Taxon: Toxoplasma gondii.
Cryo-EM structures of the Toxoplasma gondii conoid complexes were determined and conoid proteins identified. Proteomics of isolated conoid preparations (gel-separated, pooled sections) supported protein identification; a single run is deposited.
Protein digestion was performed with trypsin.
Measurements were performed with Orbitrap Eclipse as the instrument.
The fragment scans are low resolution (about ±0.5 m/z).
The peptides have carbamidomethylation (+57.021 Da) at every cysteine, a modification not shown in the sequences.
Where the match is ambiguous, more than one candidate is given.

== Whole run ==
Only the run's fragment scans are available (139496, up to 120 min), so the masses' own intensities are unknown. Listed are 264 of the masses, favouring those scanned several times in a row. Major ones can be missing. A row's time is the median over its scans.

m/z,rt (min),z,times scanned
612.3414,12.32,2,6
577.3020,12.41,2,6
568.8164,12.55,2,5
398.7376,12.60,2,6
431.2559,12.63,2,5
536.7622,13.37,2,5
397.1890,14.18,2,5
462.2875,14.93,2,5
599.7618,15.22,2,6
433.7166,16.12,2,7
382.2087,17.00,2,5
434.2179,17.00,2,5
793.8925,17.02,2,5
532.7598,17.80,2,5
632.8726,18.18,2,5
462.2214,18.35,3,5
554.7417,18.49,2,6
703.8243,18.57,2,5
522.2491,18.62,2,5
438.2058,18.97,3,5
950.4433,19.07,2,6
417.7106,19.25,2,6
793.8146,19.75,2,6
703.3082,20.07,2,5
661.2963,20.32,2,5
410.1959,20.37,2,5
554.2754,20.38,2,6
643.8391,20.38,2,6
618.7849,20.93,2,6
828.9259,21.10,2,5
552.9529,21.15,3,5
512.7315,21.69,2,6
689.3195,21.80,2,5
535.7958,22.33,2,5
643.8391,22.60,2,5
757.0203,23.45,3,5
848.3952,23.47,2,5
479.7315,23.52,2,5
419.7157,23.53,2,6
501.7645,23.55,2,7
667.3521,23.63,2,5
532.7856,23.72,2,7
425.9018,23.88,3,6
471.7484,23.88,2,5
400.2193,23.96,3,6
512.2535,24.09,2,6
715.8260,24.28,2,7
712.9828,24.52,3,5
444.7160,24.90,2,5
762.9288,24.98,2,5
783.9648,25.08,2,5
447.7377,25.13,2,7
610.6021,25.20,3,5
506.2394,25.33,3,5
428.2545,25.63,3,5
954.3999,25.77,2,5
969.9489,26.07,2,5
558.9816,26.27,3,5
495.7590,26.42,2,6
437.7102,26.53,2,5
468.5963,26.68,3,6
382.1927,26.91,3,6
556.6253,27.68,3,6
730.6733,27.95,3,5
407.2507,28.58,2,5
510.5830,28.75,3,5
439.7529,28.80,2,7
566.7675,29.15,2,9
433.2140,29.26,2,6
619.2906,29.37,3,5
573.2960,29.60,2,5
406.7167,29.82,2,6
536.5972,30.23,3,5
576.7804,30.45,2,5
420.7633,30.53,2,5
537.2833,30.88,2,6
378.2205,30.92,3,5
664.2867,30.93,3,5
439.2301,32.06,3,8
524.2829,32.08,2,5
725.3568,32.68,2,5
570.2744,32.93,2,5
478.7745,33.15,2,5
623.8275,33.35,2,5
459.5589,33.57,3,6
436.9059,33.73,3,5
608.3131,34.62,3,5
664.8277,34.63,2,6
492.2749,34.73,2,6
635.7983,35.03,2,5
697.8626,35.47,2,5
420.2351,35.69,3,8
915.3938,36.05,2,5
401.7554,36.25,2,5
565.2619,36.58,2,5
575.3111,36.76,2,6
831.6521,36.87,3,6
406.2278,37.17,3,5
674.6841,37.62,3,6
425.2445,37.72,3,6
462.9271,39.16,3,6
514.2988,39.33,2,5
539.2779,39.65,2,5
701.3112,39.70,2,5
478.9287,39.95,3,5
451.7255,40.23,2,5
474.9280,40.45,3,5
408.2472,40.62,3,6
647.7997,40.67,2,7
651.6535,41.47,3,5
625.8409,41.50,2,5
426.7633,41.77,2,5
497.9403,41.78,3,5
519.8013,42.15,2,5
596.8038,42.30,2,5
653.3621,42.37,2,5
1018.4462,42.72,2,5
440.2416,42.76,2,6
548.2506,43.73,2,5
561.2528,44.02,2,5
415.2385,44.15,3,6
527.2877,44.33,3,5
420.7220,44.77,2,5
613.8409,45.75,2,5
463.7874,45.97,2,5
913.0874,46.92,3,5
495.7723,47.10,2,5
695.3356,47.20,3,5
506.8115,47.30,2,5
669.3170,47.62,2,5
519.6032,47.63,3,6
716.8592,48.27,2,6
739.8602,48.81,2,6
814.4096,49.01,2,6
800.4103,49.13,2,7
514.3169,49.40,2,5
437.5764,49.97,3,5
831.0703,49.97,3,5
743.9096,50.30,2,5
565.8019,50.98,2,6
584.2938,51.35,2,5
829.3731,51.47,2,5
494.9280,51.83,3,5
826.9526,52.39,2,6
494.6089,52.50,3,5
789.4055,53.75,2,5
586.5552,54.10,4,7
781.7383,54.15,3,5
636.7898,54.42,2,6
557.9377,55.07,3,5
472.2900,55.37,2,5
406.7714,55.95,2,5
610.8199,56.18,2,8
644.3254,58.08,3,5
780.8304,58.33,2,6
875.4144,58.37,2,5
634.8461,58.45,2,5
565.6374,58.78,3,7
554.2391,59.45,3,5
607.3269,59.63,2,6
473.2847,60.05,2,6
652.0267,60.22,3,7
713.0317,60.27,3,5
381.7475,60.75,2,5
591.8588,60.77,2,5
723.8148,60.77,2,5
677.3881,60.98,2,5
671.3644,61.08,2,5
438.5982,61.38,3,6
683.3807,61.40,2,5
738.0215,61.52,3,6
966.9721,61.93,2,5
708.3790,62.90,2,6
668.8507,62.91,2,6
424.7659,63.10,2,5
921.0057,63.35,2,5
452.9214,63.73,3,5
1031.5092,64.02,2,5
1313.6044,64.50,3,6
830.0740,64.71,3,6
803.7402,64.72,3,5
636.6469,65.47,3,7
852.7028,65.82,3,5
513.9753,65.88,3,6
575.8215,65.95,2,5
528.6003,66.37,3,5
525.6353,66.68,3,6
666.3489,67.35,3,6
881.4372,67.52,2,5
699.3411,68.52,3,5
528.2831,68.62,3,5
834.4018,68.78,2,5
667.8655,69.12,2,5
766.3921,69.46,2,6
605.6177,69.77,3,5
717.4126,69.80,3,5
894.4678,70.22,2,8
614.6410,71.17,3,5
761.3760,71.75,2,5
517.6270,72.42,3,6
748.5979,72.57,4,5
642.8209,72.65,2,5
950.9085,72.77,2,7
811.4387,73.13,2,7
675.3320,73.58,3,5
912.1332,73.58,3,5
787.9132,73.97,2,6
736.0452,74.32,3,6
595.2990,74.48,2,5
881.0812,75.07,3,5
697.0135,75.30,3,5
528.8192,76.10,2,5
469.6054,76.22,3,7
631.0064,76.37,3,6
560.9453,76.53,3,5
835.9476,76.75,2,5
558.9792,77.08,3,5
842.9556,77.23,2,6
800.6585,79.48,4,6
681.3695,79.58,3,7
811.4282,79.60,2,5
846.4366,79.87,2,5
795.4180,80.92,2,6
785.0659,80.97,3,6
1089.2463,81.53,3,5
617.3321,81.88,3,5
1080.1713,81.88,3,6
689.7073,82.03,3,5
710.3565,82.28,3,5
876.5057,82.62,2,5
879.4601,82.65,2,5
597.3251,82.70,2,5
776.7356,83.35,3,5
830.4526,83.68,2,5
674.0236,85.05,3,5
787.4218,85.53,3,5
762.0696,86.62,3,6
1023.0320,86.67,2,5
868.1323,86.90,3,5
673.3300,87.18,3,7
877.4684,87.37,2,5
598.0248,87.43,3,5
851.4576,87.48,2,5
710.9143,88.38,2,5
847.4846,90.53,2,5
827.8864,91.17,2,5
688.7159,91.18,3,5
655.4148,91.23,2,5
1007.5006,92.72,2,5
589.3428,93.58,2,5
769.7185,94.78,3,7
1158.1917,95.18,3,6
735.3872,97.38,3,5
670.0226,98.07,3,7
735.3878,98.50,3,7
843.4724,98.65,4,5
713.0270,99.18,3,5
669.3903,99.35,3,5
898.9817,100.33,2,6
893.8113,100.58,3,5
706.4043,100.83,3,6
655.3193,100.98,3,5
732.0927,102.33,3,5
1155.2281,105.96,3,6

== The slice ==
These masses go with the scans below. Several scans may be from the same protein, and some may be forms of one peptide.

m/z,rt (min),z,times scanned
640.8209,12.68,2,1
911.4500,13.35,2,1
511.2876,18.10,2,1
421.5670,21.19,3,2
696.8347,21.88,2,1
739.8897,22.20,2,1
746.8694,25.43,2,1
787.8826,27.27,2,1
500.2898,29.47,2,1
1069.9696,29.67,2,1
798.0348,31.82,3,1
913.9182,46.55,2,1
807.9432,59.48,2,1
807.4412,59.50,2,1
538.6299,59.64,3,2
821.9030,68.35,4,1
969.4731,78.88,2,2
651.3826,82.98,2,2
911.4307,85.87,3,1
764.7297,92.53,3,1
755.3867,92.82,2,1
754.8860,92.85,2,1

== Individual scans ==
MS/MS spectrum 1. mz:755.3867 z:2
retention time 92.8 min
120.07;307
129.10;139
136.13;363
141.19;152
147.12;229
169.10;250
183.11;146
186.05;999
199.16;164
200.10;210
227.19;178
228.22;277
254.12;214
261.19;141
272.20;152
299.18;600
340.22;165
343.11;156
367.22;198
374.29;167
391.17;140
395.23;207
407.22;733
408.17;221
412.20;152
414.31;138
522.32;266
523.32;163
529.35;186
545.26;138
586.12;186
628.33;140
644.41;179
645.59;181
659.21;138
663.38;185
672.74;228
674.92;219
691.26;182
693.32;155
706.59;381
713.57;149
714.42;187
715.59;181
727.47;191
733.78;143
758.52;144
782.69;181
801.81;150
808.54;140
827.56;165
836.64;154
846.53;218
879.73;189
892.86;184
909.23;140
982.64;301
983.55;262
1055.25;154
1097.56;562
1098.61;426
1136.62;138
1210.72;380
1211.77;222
Candidate peptides: {"ANLLDFEALDPYK with an M+1 precursor": "almost certain, 99%"}
Explained peaks: 147.12 y1, 407.22 y3, 522.32 y4, 706.59 y6, 982.64 y8, 1097.56 y9, 1210.72 y10, 186.05 b2, 299.18 b3, 412.20 b4, 129.10 y1-H2O, 169.10 b2-NH3, 395.23 b4-NH3, 120.07 F immonium, 136.13 Y immonium, 408.17 y3 M+1, 1098.61 y9 M+1, 1211.77 y10 M+1

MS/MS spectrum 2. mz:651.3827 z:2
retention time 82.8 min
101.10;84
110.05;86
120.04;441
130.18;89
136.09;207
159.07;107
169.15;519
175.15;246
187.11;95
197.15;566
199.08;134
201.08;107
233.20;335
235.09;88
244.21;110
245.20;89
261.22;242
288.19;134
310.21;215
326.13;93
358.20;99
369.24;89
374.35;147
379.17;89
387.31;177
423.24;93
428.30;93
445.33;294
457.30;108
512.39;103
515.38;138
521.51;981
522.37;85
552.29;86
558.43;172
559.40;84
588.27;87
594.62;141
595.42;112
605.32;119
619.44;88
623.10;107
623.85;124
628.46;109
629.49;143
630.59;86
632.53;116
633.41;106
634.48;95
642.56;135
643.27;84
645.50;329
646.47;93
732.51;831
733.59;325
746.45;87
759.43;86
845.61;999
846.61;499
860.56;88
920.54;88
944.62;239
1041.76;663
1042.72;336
Candidate peptides: {"IFPVLSSLAGAAR": "almost certain, 99%"}
Explained peaks: 175.15 y1, 374.35 y4, 445.33 y5, 558.43 y6, 645.50 y7, 732.51 y8, 845.61 y9, 944.62 y10, 1041.76 y11, 521.51 y11^2, 261.22 b2, 358.20 b3, 457.30 b4, 428.30 y5-NH3, 628.46 y7-NH3, 233.20 a2, 629.49 a6, 642.56 precursor-H2O^2, 120.04 F immonium, 559.40 y6 M+1, 646.47 y7 M+1, 733.59 y8 M+1, 846.61 y9 M+1, 1042.72 y11 M+1

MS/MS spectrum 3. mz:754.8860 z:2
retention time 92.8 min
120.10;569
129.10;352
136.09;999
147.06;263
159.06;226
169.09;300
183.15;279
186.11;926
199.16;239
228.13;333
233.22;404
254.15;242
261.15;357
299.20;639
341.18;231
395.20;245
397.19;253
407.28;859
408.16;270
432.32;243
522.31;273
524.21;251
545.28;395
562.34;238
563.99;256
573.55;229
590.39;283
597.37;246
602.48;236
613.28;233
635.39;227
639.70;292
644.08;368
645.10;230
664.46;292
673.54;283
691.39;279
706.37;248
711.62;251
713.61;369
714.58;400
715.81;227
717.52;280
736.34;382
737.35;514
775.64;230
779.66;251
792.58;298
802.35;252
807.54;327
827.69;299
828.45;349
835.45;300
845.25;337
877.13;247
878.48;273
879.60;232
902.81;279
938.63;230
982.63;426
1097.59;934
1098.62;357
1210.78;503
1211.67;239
Candidate peptides: {"ANLLDFEALDPYK": "almost certain, 99%"}
Explained peaks: 147.06 y1, 407.28 y3, 522.31 y4, 635.39 y5, 706.37 y6, 835.45 y7, 982.63 y8, 1097.59 y9, 1210.78 y10, 186.11 b2, 299.20 b3, 129.10 y1-H2O, 169.09 b2-NH3, 395.20 b4-NH3, 120.10 F immonium, 136.09 Y immonium, 408.16 y3 M+1, 1098.62 y9 M+1, 1211.67 y10 M+1

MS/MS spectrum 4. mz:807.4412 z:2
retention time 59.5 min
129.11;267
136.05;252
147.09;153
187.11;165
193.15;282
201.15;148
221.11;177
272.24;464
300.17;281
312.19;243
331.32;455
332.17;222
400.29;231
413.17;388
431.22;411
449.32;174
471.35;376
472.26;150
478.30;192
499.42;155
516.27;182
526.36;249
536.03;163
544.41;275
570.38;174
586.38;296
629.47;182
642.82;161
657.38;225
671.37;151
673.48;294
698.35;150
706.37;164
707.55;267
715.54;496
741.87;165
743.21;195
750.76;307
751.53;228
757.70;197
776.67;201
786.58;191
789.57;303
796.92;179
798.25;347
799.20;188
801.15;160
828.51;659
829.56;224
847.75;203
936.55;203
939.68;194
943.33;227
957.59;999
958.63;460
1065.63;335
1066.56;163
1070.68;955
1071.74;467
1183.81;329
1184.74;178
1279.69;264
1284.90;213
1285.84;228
Candidate peptides: {"LSETLLELEDAKPR": "almost certain, 99%"}
Explained peaks: 272.24 y2, 400.29 y3, 471.35 y4, 586.38 y5, 715.54 y6, 828.51 y7, 957.59 y8, 1070.68 y9, 536.03 y9^2, 1183.81 y10, 1284.90 y11, 707.55 y12^2, 201.15 b2, 431.22 b4, 544.41 b5, 657.38 b6, 786.58 b7, 312.19 b3-H2O, 526.36 b5-H2O, 629.47 a6, 798.25 precursor-H2O^2, 472.26 y4 M+1, 829.56 y7 M+1, 958.63 y8 M+1, 1071.74 y9 M+1, 1184.74 y10 M+1

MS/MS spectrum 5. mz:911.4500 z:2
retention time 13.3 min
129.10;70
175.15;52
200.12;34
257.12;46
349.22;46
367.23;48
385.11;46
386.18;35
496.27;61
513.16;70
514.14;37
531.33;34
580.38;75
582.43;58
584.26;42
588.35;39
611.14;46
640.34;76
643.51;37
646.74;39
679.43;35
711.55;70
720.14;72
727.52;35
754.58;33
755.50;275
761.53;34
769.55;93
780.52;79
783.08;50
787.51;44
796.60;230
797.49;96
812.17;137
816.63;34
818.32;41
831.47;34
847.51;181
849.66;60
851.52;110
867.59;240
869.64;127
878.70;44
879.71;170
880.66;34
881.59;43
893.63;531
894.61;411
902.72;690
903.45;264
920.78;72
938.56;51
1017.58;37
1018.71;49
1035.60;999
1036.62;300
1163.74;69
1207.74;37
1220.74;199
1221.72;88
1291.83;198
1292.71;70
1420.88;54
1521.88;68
Candidate peptides: {"QATTEAGKPSATVSGSSSR": "almost certain, 99%"}
Explained peaks: 175.15 y1, 349.22 y3, 580.38 y6, 679.43 y7, 780.52 y8, 851.52 y9, 938.56 y10, 1035.60 y11, 1163.74 y12, 582.43 y12^2, 1220.74 y13, 611.14 y13^2, 1291.83 y14, 1420.88 y15, 1521.88 y16, 761.53 y16^2, 812.17 y17^2, 847.51 y18^2, 200.12 b2, 531.33 b5, 787.51 b8, 1017.58 y11-H2O, 584.26 b6-H2O, 769.55 b8-H2O, 867.59 b9-NH3, 902.72 precursor-H2O^2, 1036.62 y11 M+1, 1221.72 y13 M+1, 1292.71 y14 M+1

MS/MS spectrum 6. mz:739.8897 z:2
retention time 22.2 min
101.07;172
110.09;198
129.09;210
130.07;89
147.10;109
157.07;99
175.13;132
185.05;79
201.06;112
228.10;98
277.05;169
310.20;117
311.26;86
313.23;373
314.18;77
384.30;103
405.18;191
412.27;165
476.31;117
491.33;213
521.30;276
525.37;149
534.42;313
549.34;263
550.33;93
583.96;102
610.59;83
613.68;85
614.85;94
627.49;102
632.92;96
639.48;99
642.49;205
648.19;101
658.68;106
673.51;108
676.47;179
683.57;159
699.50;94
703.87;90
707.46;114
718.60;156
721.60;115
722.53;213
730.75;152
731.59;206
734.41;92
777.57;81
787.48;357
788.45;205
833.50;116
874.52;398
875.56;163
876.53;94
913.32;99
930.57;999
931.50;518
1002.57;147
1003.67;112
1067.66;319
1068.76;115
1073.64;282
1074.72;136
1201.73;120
Candidate peptides: {"LAQVHPNLDSTQR": "almost certain, 99%"}
Explained peaks: 175.13 y1, 491.33 y4, 833.50 y7, 930.57 y8, 1067.66 y9, 534.42 y9^2, 583.96 y10^2, 683.57 y12^2, 185.05 b2, 313.23 b3, 412.27 b4, 549.34 b5, 384.30 a4, 521.30 a5, 157.07 y1-H2O or a2, 110.09 H immonium, 550.33 b5 M+1, 931.50 y8 M+1, 1068.76 y9 M+1

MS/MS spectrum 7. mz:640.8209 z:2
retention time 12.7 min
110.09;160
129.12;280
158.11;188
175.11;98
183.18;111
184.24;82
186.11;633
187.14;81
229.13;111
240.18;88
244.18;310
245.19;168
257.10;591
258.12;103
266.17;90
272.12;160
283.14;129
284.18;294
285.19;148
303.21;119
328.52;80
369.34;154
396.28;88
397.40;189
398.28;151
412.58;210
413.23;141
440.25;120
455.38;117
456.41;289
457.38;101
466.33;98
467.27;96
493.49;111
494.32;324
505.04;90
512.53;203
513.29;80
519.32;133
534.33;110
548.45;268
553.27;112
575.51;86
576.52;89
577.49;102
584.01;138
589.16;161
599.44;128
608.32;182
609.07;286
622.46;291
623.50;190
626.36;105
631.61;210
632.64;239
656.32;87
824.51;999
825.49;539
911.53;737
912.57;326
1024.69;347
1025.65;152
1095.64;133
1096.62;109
Candidate peptides: {"NAALSPAHSEQR": "almost certain, 99%"}
Explained peaks: 175.11 y1, 303.21 y2, 519.32 y4, 656.32 y5, 824.51 y7, 911.53 y8, 456.41 y8^2, 1024.69 y9, 1095.64 y10, 548.45 y10^2, 584.01 y11^2, 186.11 b2, 257.10 b3, 240.18 b3-NH3, 440.25 b5-NH3, 608.32 b7-NH3, 229.13 a3, 158.11 a2 or y1-NH3, 110.09 H immonium, 825.49 y7 M+1, 912.57 y8 M+1, 1025.65 y9 M+1, 1096.62 y10 M+1

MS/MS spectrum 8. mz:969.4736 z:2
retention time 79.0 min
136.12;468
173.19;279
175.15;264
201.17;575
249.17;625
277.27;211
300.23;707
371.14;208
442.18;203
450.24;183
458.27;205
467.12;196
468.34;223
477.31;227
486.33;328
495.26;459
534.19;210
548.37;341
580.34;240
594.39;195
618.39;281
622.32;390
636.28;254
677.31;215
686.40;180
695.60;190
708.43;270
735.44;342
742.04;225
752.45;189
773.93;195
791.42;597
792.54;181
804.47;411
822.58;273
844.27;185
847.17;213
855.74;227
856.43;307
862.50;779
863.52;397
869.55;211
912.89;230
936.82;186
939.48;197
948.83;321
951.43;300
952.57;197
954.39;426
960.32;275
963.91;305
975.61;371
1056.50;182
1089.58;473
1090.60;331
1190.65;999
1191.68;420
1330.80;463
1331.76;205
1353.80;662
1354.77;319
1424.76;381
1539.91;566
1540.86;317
Candidate peptides: {"SLVVDAYTNLANEACAAR": "almost certain, 99%"}
Explained peaks: 175.15 y1, 477.31 y4, 548.37 y5, 677.31 y6, 791.42 y7, 862.50 y8, 975.61 y9, 1089.58 y10, 1190.65 y11, 1353.80 y12, 1424.76 y13, 1539.91 y14, 869.55 y16^2, 201.17 b2, 300.23 b3, 173.19 a2, 136.12 Y immonium, 792.54 y7 M+1, 863.52 y8 M+1, 1090.60 y10 M+1, 1191.68 y11 M+1, 1354.77 y12 M+1, 1540.86 y14 M+1

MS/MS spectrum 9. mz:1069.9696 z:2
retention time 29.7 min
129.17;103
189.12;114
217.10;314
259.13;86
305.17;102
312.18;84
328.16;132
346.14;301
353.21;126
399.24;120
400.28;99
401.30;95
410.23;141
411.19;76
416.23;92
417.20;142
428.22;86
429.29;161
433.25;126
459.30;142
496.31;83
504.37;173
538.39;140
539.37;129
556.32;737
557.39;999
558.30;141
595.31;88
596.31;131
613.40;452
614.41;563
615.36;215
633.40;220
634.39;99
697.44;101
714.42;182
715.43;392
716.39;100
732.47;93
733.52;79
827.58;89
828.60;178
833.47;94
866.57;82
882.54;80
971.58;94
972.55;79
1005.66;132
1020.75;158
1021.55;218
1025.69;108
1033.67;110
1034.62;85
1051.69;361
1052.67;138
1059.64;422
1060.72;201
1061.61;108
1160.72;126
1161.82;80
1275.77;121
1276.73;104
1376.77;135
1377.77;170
Candidate peptides: {"SEEASEETDTPETVEAQSAK with an M+1 precursor": "almost certain, 99%"}
Explained peaks: 305.17 y3, 433.25 y4, 732.47 y7, 833.47 y8, 1059.64 y10, 1160.72 y11, 1275.77 y12, 1376.77 y13, 217.10 b2, 346.14 b3, 417.20 b4, 129.17 y1-H2O, 714.42 y7-H2O, 715.43 y7-NH3, 328.16 b3-H2O, 399.24 b4-H2O, 189.12 a2, 504.37 y5 or b5, 633.40 y6 or b6, 716.39 y7-NH3 M+1, 1161.82 y11 M+1, 1276.73 y12 M+1

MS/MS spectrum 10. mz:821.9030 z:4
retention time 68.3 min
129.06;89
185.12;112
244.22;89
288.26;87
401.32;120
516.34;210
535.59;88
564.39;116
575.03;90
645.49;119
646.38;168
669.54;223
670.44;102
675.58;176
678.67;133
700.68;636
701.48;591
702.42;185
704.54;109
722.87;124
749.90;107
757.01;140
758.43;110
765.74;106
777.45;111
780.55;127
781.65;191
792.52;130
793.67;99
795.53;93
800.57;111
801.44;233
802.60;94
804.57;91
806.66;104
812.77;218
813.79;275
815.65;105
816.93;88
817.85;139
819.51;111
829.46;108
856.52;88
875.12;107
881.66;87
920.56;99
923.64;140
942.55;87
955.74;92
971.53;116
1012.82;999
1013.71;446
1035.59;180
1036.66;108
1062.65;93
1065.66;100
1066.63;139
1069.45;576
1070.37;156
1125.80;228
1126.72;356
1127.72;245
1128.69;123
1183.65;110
Candidate peptides: {"TGTQEEKPVSAARPPETEDILDQM[+15.9949]EDLLR": "highly likely, 90%"}
Explained peaks: 288.26 y2, 401.32 y3, 516.34 y4, 645.49 y5, 792.52 y6, 920.56 y7, 1035.59 y8, 575.03 y9^2, 646.38 b6, 678.67 b13^2, 1012.82 b19^2, 1069.45 b20^2, 1125.80 b21^2, 881.66 b17-H2O^2, 1036.66 y8 M+1

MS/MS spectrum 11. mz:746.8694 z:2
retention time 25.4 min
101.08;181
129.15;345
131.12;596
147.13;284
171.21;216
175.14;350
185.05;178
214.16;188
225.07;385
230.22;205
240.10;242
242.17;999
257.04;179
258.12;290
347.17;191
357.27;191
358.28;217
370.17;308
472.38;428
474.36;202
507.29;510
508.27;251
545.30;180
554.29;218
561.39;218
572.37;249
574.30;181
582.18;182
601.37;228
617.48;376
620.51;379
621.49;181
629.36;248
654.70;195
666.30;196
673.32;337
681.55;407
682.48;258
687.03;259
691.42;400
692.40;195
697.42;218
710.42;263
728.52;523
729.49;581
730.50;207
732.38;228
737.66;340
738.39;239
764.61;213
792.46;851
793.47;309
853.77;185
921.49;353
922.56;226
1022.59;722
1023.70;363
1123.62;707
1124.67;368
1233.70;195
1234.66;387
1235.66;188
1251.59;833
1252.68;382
Candidate peptides: {"LQQTTETALCAEK": "almost certain, 99%"}
Explained peaks: 147.13 y1, 347.17 y3, 507.29 y4, 620.51 y5, 691.42 y6, 792.46 y7, 921.49 y8, 1022.59 y9, 1123.62 y10, 1251.59 y11, 242.17 b2, 370.17 b3, 572.37 b5, 129.15 y1-H2O, 258.12 y2-H2O, 1233.70 y11-H2O, 554.29 b5-H2O, 214.16 a2, 737.66 precursor-H2O^2, 621.49 y5 M+1, 692.40 y6 M+1, 793.47 y7 M+1, 922.56 y8 M+1, 1023.70 y9 M+1, 1124.67 y10 M+1, 1252.68 y11 M+1

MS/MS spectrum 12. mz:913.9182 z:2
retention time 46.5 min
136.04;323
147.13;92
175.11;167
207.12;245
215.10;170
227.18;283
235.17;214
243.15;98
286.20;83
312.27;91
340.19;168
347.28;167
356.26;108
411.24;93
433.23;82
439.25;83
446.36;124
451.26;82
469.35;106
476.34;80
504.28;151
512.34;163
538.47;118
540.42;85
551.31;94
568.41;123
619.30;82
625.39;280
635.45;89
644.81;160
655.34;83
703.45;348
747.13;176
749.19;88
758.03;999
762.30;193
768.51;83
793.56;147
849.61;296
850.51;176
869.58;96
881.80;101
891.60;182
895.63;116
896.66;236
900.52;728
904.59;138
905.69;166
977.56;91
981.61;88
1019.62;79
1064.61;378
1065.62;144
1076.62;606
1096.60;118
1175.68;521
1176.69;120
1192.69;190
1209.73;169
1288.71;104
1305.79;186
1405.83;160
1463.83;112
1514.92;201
Candidate peptides: {"AYESALQSTEQDDELK": "almost certain, 99%"}
Explained peaks: 147.13 y1, 619.30 y5, 977.56 y8, 1064.61 y9, 1192.69 y10, 1305.79 y11, 1463.83 y13, 235.17 b2, 451.26 b4, 635.45 b6, 476.34 b9^2, 1175.68 y10-NH3, 1288.71 y11-NH3, 433.23 b4-H2O, 207.12 a2, 504.28 y4 or b5-H2O, 136.04 Y immonium, 1065.62 y9 M+1, 1176.69 y10-NH3 M+1

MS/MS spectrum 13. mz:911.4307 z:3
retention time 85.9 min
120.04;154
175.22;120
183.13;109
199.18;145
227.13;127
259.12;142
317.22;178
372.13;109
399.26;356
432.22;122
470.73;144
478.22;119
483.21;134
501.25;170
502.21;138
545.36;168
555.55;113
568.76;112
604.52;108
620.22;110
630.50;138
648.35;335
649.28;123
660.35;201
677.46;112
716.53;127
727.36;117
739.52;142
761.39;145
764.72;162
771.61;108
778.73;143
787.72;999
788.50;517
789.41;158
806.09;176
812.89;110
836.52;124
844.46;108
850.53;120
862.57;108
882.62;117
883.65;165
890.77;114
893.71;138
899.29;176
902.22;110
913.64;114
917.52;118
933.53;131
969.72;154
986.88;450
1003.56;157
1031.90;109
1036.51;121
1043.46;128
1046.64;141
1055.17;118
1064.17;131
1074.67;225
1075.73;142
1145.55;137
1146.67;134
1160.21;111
Candidate peptides: {"EIEEFLPEGDPPSFAASQQDLDAAR": "almost certain, 99%"}
Explained peaks: 175.22 y1, 317.22 y3, 432.22 y4, 545.36 y5, 660.35 y6, 1003.56 y9, 1074.67 y10, 1145.55 y11, 787.72 y15^2, 986.88 y19^2, 501.25 b4, 648.35 b5, 761.39 b6, 677.46 b12^2, 120.04 F immonium, 649.28 b5 M+1, 1075.73 y10 M+1

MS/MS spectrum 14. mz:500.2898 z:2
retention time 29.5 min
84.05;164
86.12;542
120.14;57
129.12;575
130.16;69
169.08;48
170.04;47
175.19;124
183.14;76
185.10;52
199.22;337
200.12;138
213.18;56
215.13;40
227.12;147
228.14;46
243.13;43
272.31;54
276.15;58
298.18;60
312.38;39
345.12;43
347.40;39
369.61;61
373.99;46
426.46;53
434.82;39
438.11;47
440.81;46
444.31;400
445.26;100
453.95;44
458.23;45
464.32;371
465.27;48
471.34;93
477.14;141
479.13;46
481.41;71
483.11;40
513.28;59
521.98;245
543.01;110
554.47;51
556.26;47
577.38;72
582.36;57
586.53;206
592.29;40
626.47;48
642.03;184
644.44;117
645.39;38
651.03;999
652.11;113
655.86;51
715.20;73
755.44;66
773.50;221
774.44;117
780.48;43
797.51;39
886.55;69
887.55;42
Candidate peptides: {"LLETVPAEK": "almost certain, 99%"}
Explained peaks: 276.15 y2, 444.31 y4, 272.31 y5^2, 644.44 y6, 773.50 y7, 886.55 y8, 227.12 b2, 129.12 y1-H2O, 626.47 y6-H2O, 755.44 y7-H2O, 199.22 a2, 445.26 y4 M+1, 645.39 y6 M+1, 774.44 y7 M+1, 887.55 y8 M+1

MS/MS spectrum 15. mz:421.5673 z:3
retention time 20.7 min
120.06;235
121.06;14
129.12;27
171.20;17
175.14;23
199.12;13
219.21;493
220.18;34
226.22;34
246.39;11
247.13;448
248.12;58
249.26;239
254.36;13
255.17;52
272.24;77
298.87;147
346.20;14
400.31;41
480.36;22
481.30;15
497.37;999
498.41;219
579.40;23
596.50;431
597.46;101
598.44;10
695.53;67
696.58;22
Candidate peptides: {"RPSVGGESFAKK": "highly likely, 90%"}
Explained peaks: 247.13 y4^2, 497.37 b5, 249.26 b5^2, 480.36 b5-NH3, 226.22 a2, 120.06 F immonium, 498.41 b5 M+1

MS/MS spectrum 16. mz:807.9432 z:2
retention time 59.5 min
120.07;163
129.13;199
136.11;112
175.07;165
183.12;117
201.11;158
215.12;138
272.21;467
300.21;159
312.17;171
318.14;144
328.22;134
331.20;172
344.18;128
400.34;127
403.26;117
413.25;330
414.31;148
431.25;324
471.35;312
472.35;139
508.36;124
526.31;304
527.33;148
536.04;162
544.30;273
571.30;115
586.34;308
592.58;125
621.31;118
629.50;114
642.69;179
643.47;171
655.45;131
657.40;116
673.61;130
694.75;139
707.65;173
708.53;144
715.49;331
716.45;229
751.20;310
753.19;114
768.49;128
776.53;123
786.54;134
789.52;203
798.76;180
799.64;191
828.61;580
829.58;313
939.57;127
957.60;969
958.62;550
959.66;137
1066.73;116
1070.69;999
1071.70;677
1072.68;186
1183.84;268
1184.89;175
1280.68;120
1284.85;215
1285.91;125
Candidate peptides: {"LSETLLELEDAKPR with an M+1 precursor": "almost certain, 99%"}
Explained peaks: 175.07 y1, 272.21 y2, 400.34 y3, 471.35 y4, 586.34 y5, 715.49 y6, 828.61 y7, 957.60 y8, 1070.69 y9, 536.04 y9^2, 1183.84 y10, 592.58 y10^2, 1284.85 y11, 707.65 y12^2, 751.20 y13^2, 201.11 b2, 431.25 b4, 544.30 b5, 657.40 b6, 786.54 b7, 939.57 y8-H2O, 183.12 b2-H2O, 312.17 b3-H2O, 413.25 b4-H2O, 526.31 b5-H2O, 768.49 b7-H2O, 403.26 a4, 629.50 a6, 798.76 precursor-H2O^2, 829.58 y7 M+1, 958.62 y8 M+1, 1071.70 y9 M+1, 1184.89 y10 M+1, 1285.91 y11 M+1

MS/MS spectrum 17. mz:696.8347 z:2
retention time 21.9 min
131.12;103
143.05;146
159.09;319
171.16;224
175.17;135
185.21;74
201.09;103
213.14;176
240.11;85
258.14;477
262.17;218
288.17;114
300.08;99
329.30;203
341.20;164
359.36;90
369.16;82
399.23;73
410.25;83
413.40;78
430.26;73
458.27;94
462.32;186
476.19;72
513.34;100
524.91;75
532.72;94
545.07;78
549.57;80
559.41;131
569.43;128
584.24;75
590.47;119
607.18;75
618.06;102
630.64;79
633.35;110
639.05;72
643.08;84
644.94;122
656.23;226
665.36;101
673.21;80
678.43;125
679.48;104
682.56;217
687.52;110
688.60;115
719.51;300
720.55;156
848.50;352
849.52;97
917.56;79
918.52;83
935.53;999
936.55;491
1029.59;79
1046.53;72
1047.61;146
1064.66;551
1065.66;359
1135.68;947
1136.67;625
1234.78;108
Candidate peptides: {"SAVAESEEQSLSR": "almost certain, 99%"}
Explained peaks: 175.17 y1, 262.17 y2, 462.32 y4, 590.47 y5, 719.51 y6, 848.50 y7, 935.53 y8, 1064.66 y9, 1135.68 y10, 1234.78 y11, 618.06 y11^2, 159.09 b2, 258.14 b3, 329.30 b4, 458.27 b5, 917.56 y8-H2O, 918.52 y8-NH3, 1046.53 y9-H2O, 1047.61 y9-NH3, 240.11 b3-H2O, 656.23 b7-H2O, 131.12 a2, 430.26 a5, 720.55 y6 M+1, 849.52 y7 M+1, 936.55 y8 M+1, 1065.66 y9 M+1, 1136.67 y10 M+1

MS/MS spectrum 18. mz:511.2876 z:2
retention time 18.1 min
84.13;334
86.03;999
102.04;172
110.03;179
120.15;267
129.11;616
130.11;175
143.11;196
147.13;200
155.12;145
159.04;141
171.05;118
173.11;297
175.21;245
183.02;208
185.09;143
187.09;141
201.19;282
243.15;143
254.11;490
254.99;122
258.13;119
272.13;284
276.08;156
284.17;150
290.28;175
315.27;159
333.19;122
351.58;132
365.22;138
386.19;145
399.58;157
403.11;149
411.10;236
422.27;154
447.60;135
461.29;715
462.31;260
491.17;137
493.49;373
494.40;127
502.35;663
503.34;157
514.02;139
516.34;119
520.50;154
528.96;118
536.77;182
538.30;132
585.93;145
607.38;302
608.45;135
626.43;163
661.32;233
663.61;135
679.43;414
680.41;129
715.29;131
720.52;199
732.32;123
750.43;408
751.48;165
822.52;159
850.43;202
Candidate peptides: {"EATLNAFKK": "almost certain, 99%"}
Explained peaks: 147.13 y1, 422.27 y3, 493.49 y4, 607.38 y5, 720.52 y6, 201.19 b2, 129.11 y1-H2O, 284.17 b3-H2O, 102.04 a1, 173.11 a2, 502.35 precursor-H2O^2, 86.03 L/I immonium, 120.15 F immonium, 494.40 y4 M+1, 608.45 y5 M+1

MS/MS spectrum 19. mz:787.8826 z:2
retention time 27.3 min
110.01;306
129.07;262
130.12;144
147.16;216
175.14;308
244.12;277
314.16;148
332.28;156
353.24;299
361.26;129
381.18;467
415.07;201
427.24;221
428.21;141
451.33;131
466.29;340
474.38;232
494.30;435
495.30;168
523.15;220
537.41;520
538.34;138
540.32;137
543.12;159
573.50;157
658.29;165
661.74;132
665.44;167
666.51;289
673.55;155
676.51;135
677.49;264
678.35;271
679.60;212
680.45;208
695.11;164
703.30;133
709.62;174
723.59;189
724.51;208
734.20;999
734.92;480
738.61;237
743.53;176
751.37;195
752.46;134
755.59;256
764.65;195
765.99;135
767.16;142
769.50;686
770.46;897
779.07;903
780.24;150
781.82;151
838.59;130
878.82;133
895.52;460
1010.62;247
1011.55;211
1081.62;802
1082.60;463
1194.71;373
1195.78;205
Candidate peptides: {"VSGHLADGSVDYAAGR": "almost certain, 99%"}
Explained peaks: 175.14 y1, 537.41 y5, 751.37 y7, 838.59 y8, 895.52 y9, 1010.62 y10, 1081.62 y11, 1194.71 y12, 666.51 y13^2, 695.11 y14^2, 738.61 y15^2, 244.12 b3, 381.18 b4, 494.30 b5, 353.24 a4, 466.29 a5, 779.07 precursor-H2O^2, 110.01 H immonium, 495.30 b5 M+1, 538.34 y5 M+1, 1082.60 y11 M+1, 1195.78 y12 M+1

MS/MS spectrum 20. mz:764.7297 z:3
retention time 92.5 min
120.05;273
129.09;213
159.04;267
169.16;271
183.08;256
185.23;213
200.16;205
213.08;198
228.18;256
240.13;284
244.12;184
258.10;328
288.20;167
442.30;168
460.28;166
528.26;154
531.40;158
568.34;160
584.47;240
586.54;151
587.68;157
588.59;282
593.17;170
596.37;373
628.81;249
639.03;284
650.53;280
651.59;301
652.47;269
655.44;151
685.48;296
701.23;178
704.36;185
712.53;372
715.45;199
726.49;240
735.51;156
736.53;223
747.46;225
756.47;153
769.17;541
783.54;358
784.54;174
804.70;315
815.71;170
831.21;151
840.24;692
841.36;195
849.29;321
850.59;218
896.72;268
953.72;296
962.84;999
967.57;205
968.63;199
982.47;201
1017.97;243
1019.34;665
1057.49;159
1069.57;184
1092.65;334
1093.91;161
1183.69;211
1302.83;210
Candidate peptides: {"EQENLAALFTETEKETLLGR": "highly likely, 90%"}
Explained peaks: 588.59 y10^2, 639.03 y11^2, 712.53 y12^2, 769.17 y13^2, 804.70 y14^2, 840.24 y15^2, 896.72 y16^2, 953.72 y17^2, 1017.97 y18^2, 258.10 b2, 685.48 b6, 756.47 b7, 240.13 b2-H2O, 596.37 b5-H2O, 120.05 F immonium

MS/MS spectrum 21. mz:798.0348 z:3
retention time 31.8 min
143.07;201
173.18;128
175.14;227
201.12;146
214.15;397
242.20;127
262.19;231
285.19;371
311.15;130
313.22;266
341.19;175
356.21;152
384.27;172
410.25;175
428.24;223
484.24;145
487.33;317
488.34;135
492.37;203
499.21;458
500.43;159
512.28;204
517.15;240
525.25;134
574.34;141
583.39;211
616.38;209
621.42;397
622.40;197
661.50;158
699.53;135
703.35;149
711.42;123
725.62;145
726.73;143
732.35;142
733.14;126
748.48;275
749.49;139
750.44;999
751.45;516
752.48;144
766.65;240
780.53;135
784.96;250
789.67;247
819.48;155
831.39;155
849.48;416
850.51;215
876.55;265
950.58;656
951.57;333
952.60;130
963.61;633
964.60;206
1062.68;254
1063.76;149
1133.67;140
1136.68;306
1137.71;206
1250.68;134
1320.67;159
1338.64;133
Candidate peptides: {"AAAVAQAGAGSAESNGETVEETESR": "almost certain, 99%"}
Explained peaks: 175.14 y1, 262.19 y2, 492.37 y4, 621.42 y5, 750.44 y6, 849.48 y7, 950.58 y8, 1136.68 y10, 1250.68 y11, 143.07 b2, 214.15 b3, 313.22 b4, 384.27 b5, 512.28 b6, 583.39 b7, 711.42 b9, 732.35 y6-H2O, 1320.67 y12-NH3, 751.45 y6 M+1, 850.51 y7 M+1, 951.57 y8 M+1, 1137.71 y10 M+1

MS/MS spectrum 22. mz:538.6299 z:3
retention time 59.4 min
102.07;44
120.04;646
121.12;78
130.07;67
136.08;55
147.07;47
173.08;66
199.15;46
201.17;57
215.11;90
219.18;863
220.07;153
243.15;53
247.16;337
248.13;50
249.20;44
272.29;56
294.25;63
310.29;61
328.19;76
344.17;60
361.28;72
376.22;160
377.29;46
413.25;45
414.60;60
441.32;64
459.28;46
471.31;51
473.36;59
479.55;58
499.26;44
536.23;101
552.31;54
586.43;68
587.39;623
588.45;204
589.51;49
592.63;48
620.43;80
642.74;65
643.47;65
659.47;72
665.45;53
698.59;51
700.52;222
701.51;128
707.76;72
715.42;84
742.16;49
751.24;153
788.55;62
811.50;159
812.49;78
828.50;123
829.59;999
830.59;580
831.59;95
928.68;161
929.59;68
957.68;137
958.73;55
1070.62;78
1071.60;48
The same neutral mass as scan 4, at another charge and at about the same time. Recurring here: that scan's y2, y4, y5, y6, y7, y8, y9 and y9^2.
Candidate peptides: {"LSETLLELEDAKPR": "highly likely, 90%"}
Explained peaks: 272.29 y2, 471.31 y4, 586.43 y5, 715.42 y6, 828.50 y7, 957.68 y8, 479.55 y8^2, 1070.62 y9, 536.23 y9^2, 592.63 y10^2, 751.24 y13^2, 201.17 b2, 811.50 y7-NH3, 413.25 b4-H2O, 173.08 a2, 812.49 y7-NH3 M+1, 958.73 y8 M+1, 1071.60 y9 M+1

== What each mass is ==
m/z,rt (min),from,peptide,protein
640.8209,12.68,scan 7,NAALSPAHSEQR,14-3-3 superfamily protein (S8F1B8)
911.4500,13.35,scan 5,QATTEAGKPSATVSGSSSR,DEAD/DEAH box helicase domain-containing protein (A0A125YHN4)
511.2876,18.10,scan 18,EATLNAFKK,DEAD/DEAH box helicase domain-containing protein (A0A125YHN4)
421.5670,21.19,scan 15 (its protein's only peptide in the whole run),RPSVGGESFAKK,E3 ubiquitin-protein ligase (S8GV32) (rests on one peptide)
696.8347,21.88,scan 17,SAVAESEEQSLSR,14-3-3 superfamily protein (S8F1B8)
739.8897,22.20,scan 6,LAQVHPNLDSTQR,14-3-3 superfamily protein (S8F1B8)
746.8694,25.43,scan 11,LQQTTETALCAEK,DEAD/DEAH box helicase domain-containing protein (A0A125YHN4)
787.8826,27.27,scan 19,VSGHLADGSVDYAAGR,Replication protein A2 (A0A125YLV3)
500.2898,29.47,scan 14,LLETVPAEK,DEAD/DEAH box helicase domain-containing protein (A0A125YHN4)
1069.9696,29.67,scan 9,SEEASEETDTPETVEAQSAK with an M+1 precursor,DEAD/DEAH box helicase domain-containing protein (A0A125YHN4)
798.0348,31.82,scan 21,AAAVAQAGAGSAESNGETVEETESR,Transmembrane protein (A0A125YY36)
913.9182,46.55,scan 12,AYESALQSTEQDDELK,14-3-3 superfamily protein (S8F1B8)
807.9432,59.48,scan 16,LSETLLELEDAKPR with an M+1 precursor,Transmembrane protein (A0A125YY36)
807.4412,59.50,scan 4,LSETLLELEDAKPR,Transmembrane protein (A0A125YY36)
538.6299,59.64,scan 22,LSETLLELEDAKPR,Transmembrane protein (A0A125YY36)
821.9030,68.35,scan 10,TGTQEEKPVSAARPPETEDILDQM[+15.9949]EDLLR,Transmembrane protein (A0A125YY36)
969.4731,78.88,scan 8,SLVVDAYTNLANEACAAR,14-3-3 superfamily protein (S8F1B8)
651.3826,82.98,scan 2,IFPVLSSLAGAAR,14-3-3 superfamily protein (S8F1B8)
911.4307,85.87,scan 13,EIEEFLPEGDPPSFAASQQDLDAAR,"30S ribosomal protein S5, putative (S8F5G8)"
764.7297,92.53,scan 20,EQENLAALFTETEKETLLGR,"30S ribosomal protein S5, putative (S8F5G8)"
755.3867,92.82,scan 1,ANLLDFEALDPYK with an M+1 precursor,"30S ribosomal protein S5, putative (S8F5G8)"
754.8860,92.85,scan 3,ANLLDFEALDPYK,"30S ribosomal protein S5, putative (S8F5G8)"

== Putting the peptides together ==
- Scans 1, 3, 13 and 20: 3 peptides of 30S ribosomal protein S5, putative (TGME49_285970, S8F5G8). These scans cover residues 347-366, 706-730 and 741-753 of its 1140 residues.
- Scans 2, 6, 7, 8, 12 and 17: 6 peptides of 14-3-3 superfamily protein (TGME49_269960, S8F1B8). These scans cover residues 55-79, 176-206, 235-247 and 357-372 of its 476 residues.
- Scans 4, 10, 16, 21 and 22: 3 peptides of Transmembrane protein (TGME49_250900, A0A125YY36). These scans cover residues 52-76, 125-153 and 245-258 of its 262 residues.
- Scans 5, 9, 11, 14 and 18: 5 peptides of DEAD/DEAH box helicase domain-containing protein (TGME49_309570, A0A125YHN4). These scans cover residues 27-46, 50-68, 339-351, 424-432 and 557-565 of its 840 residues.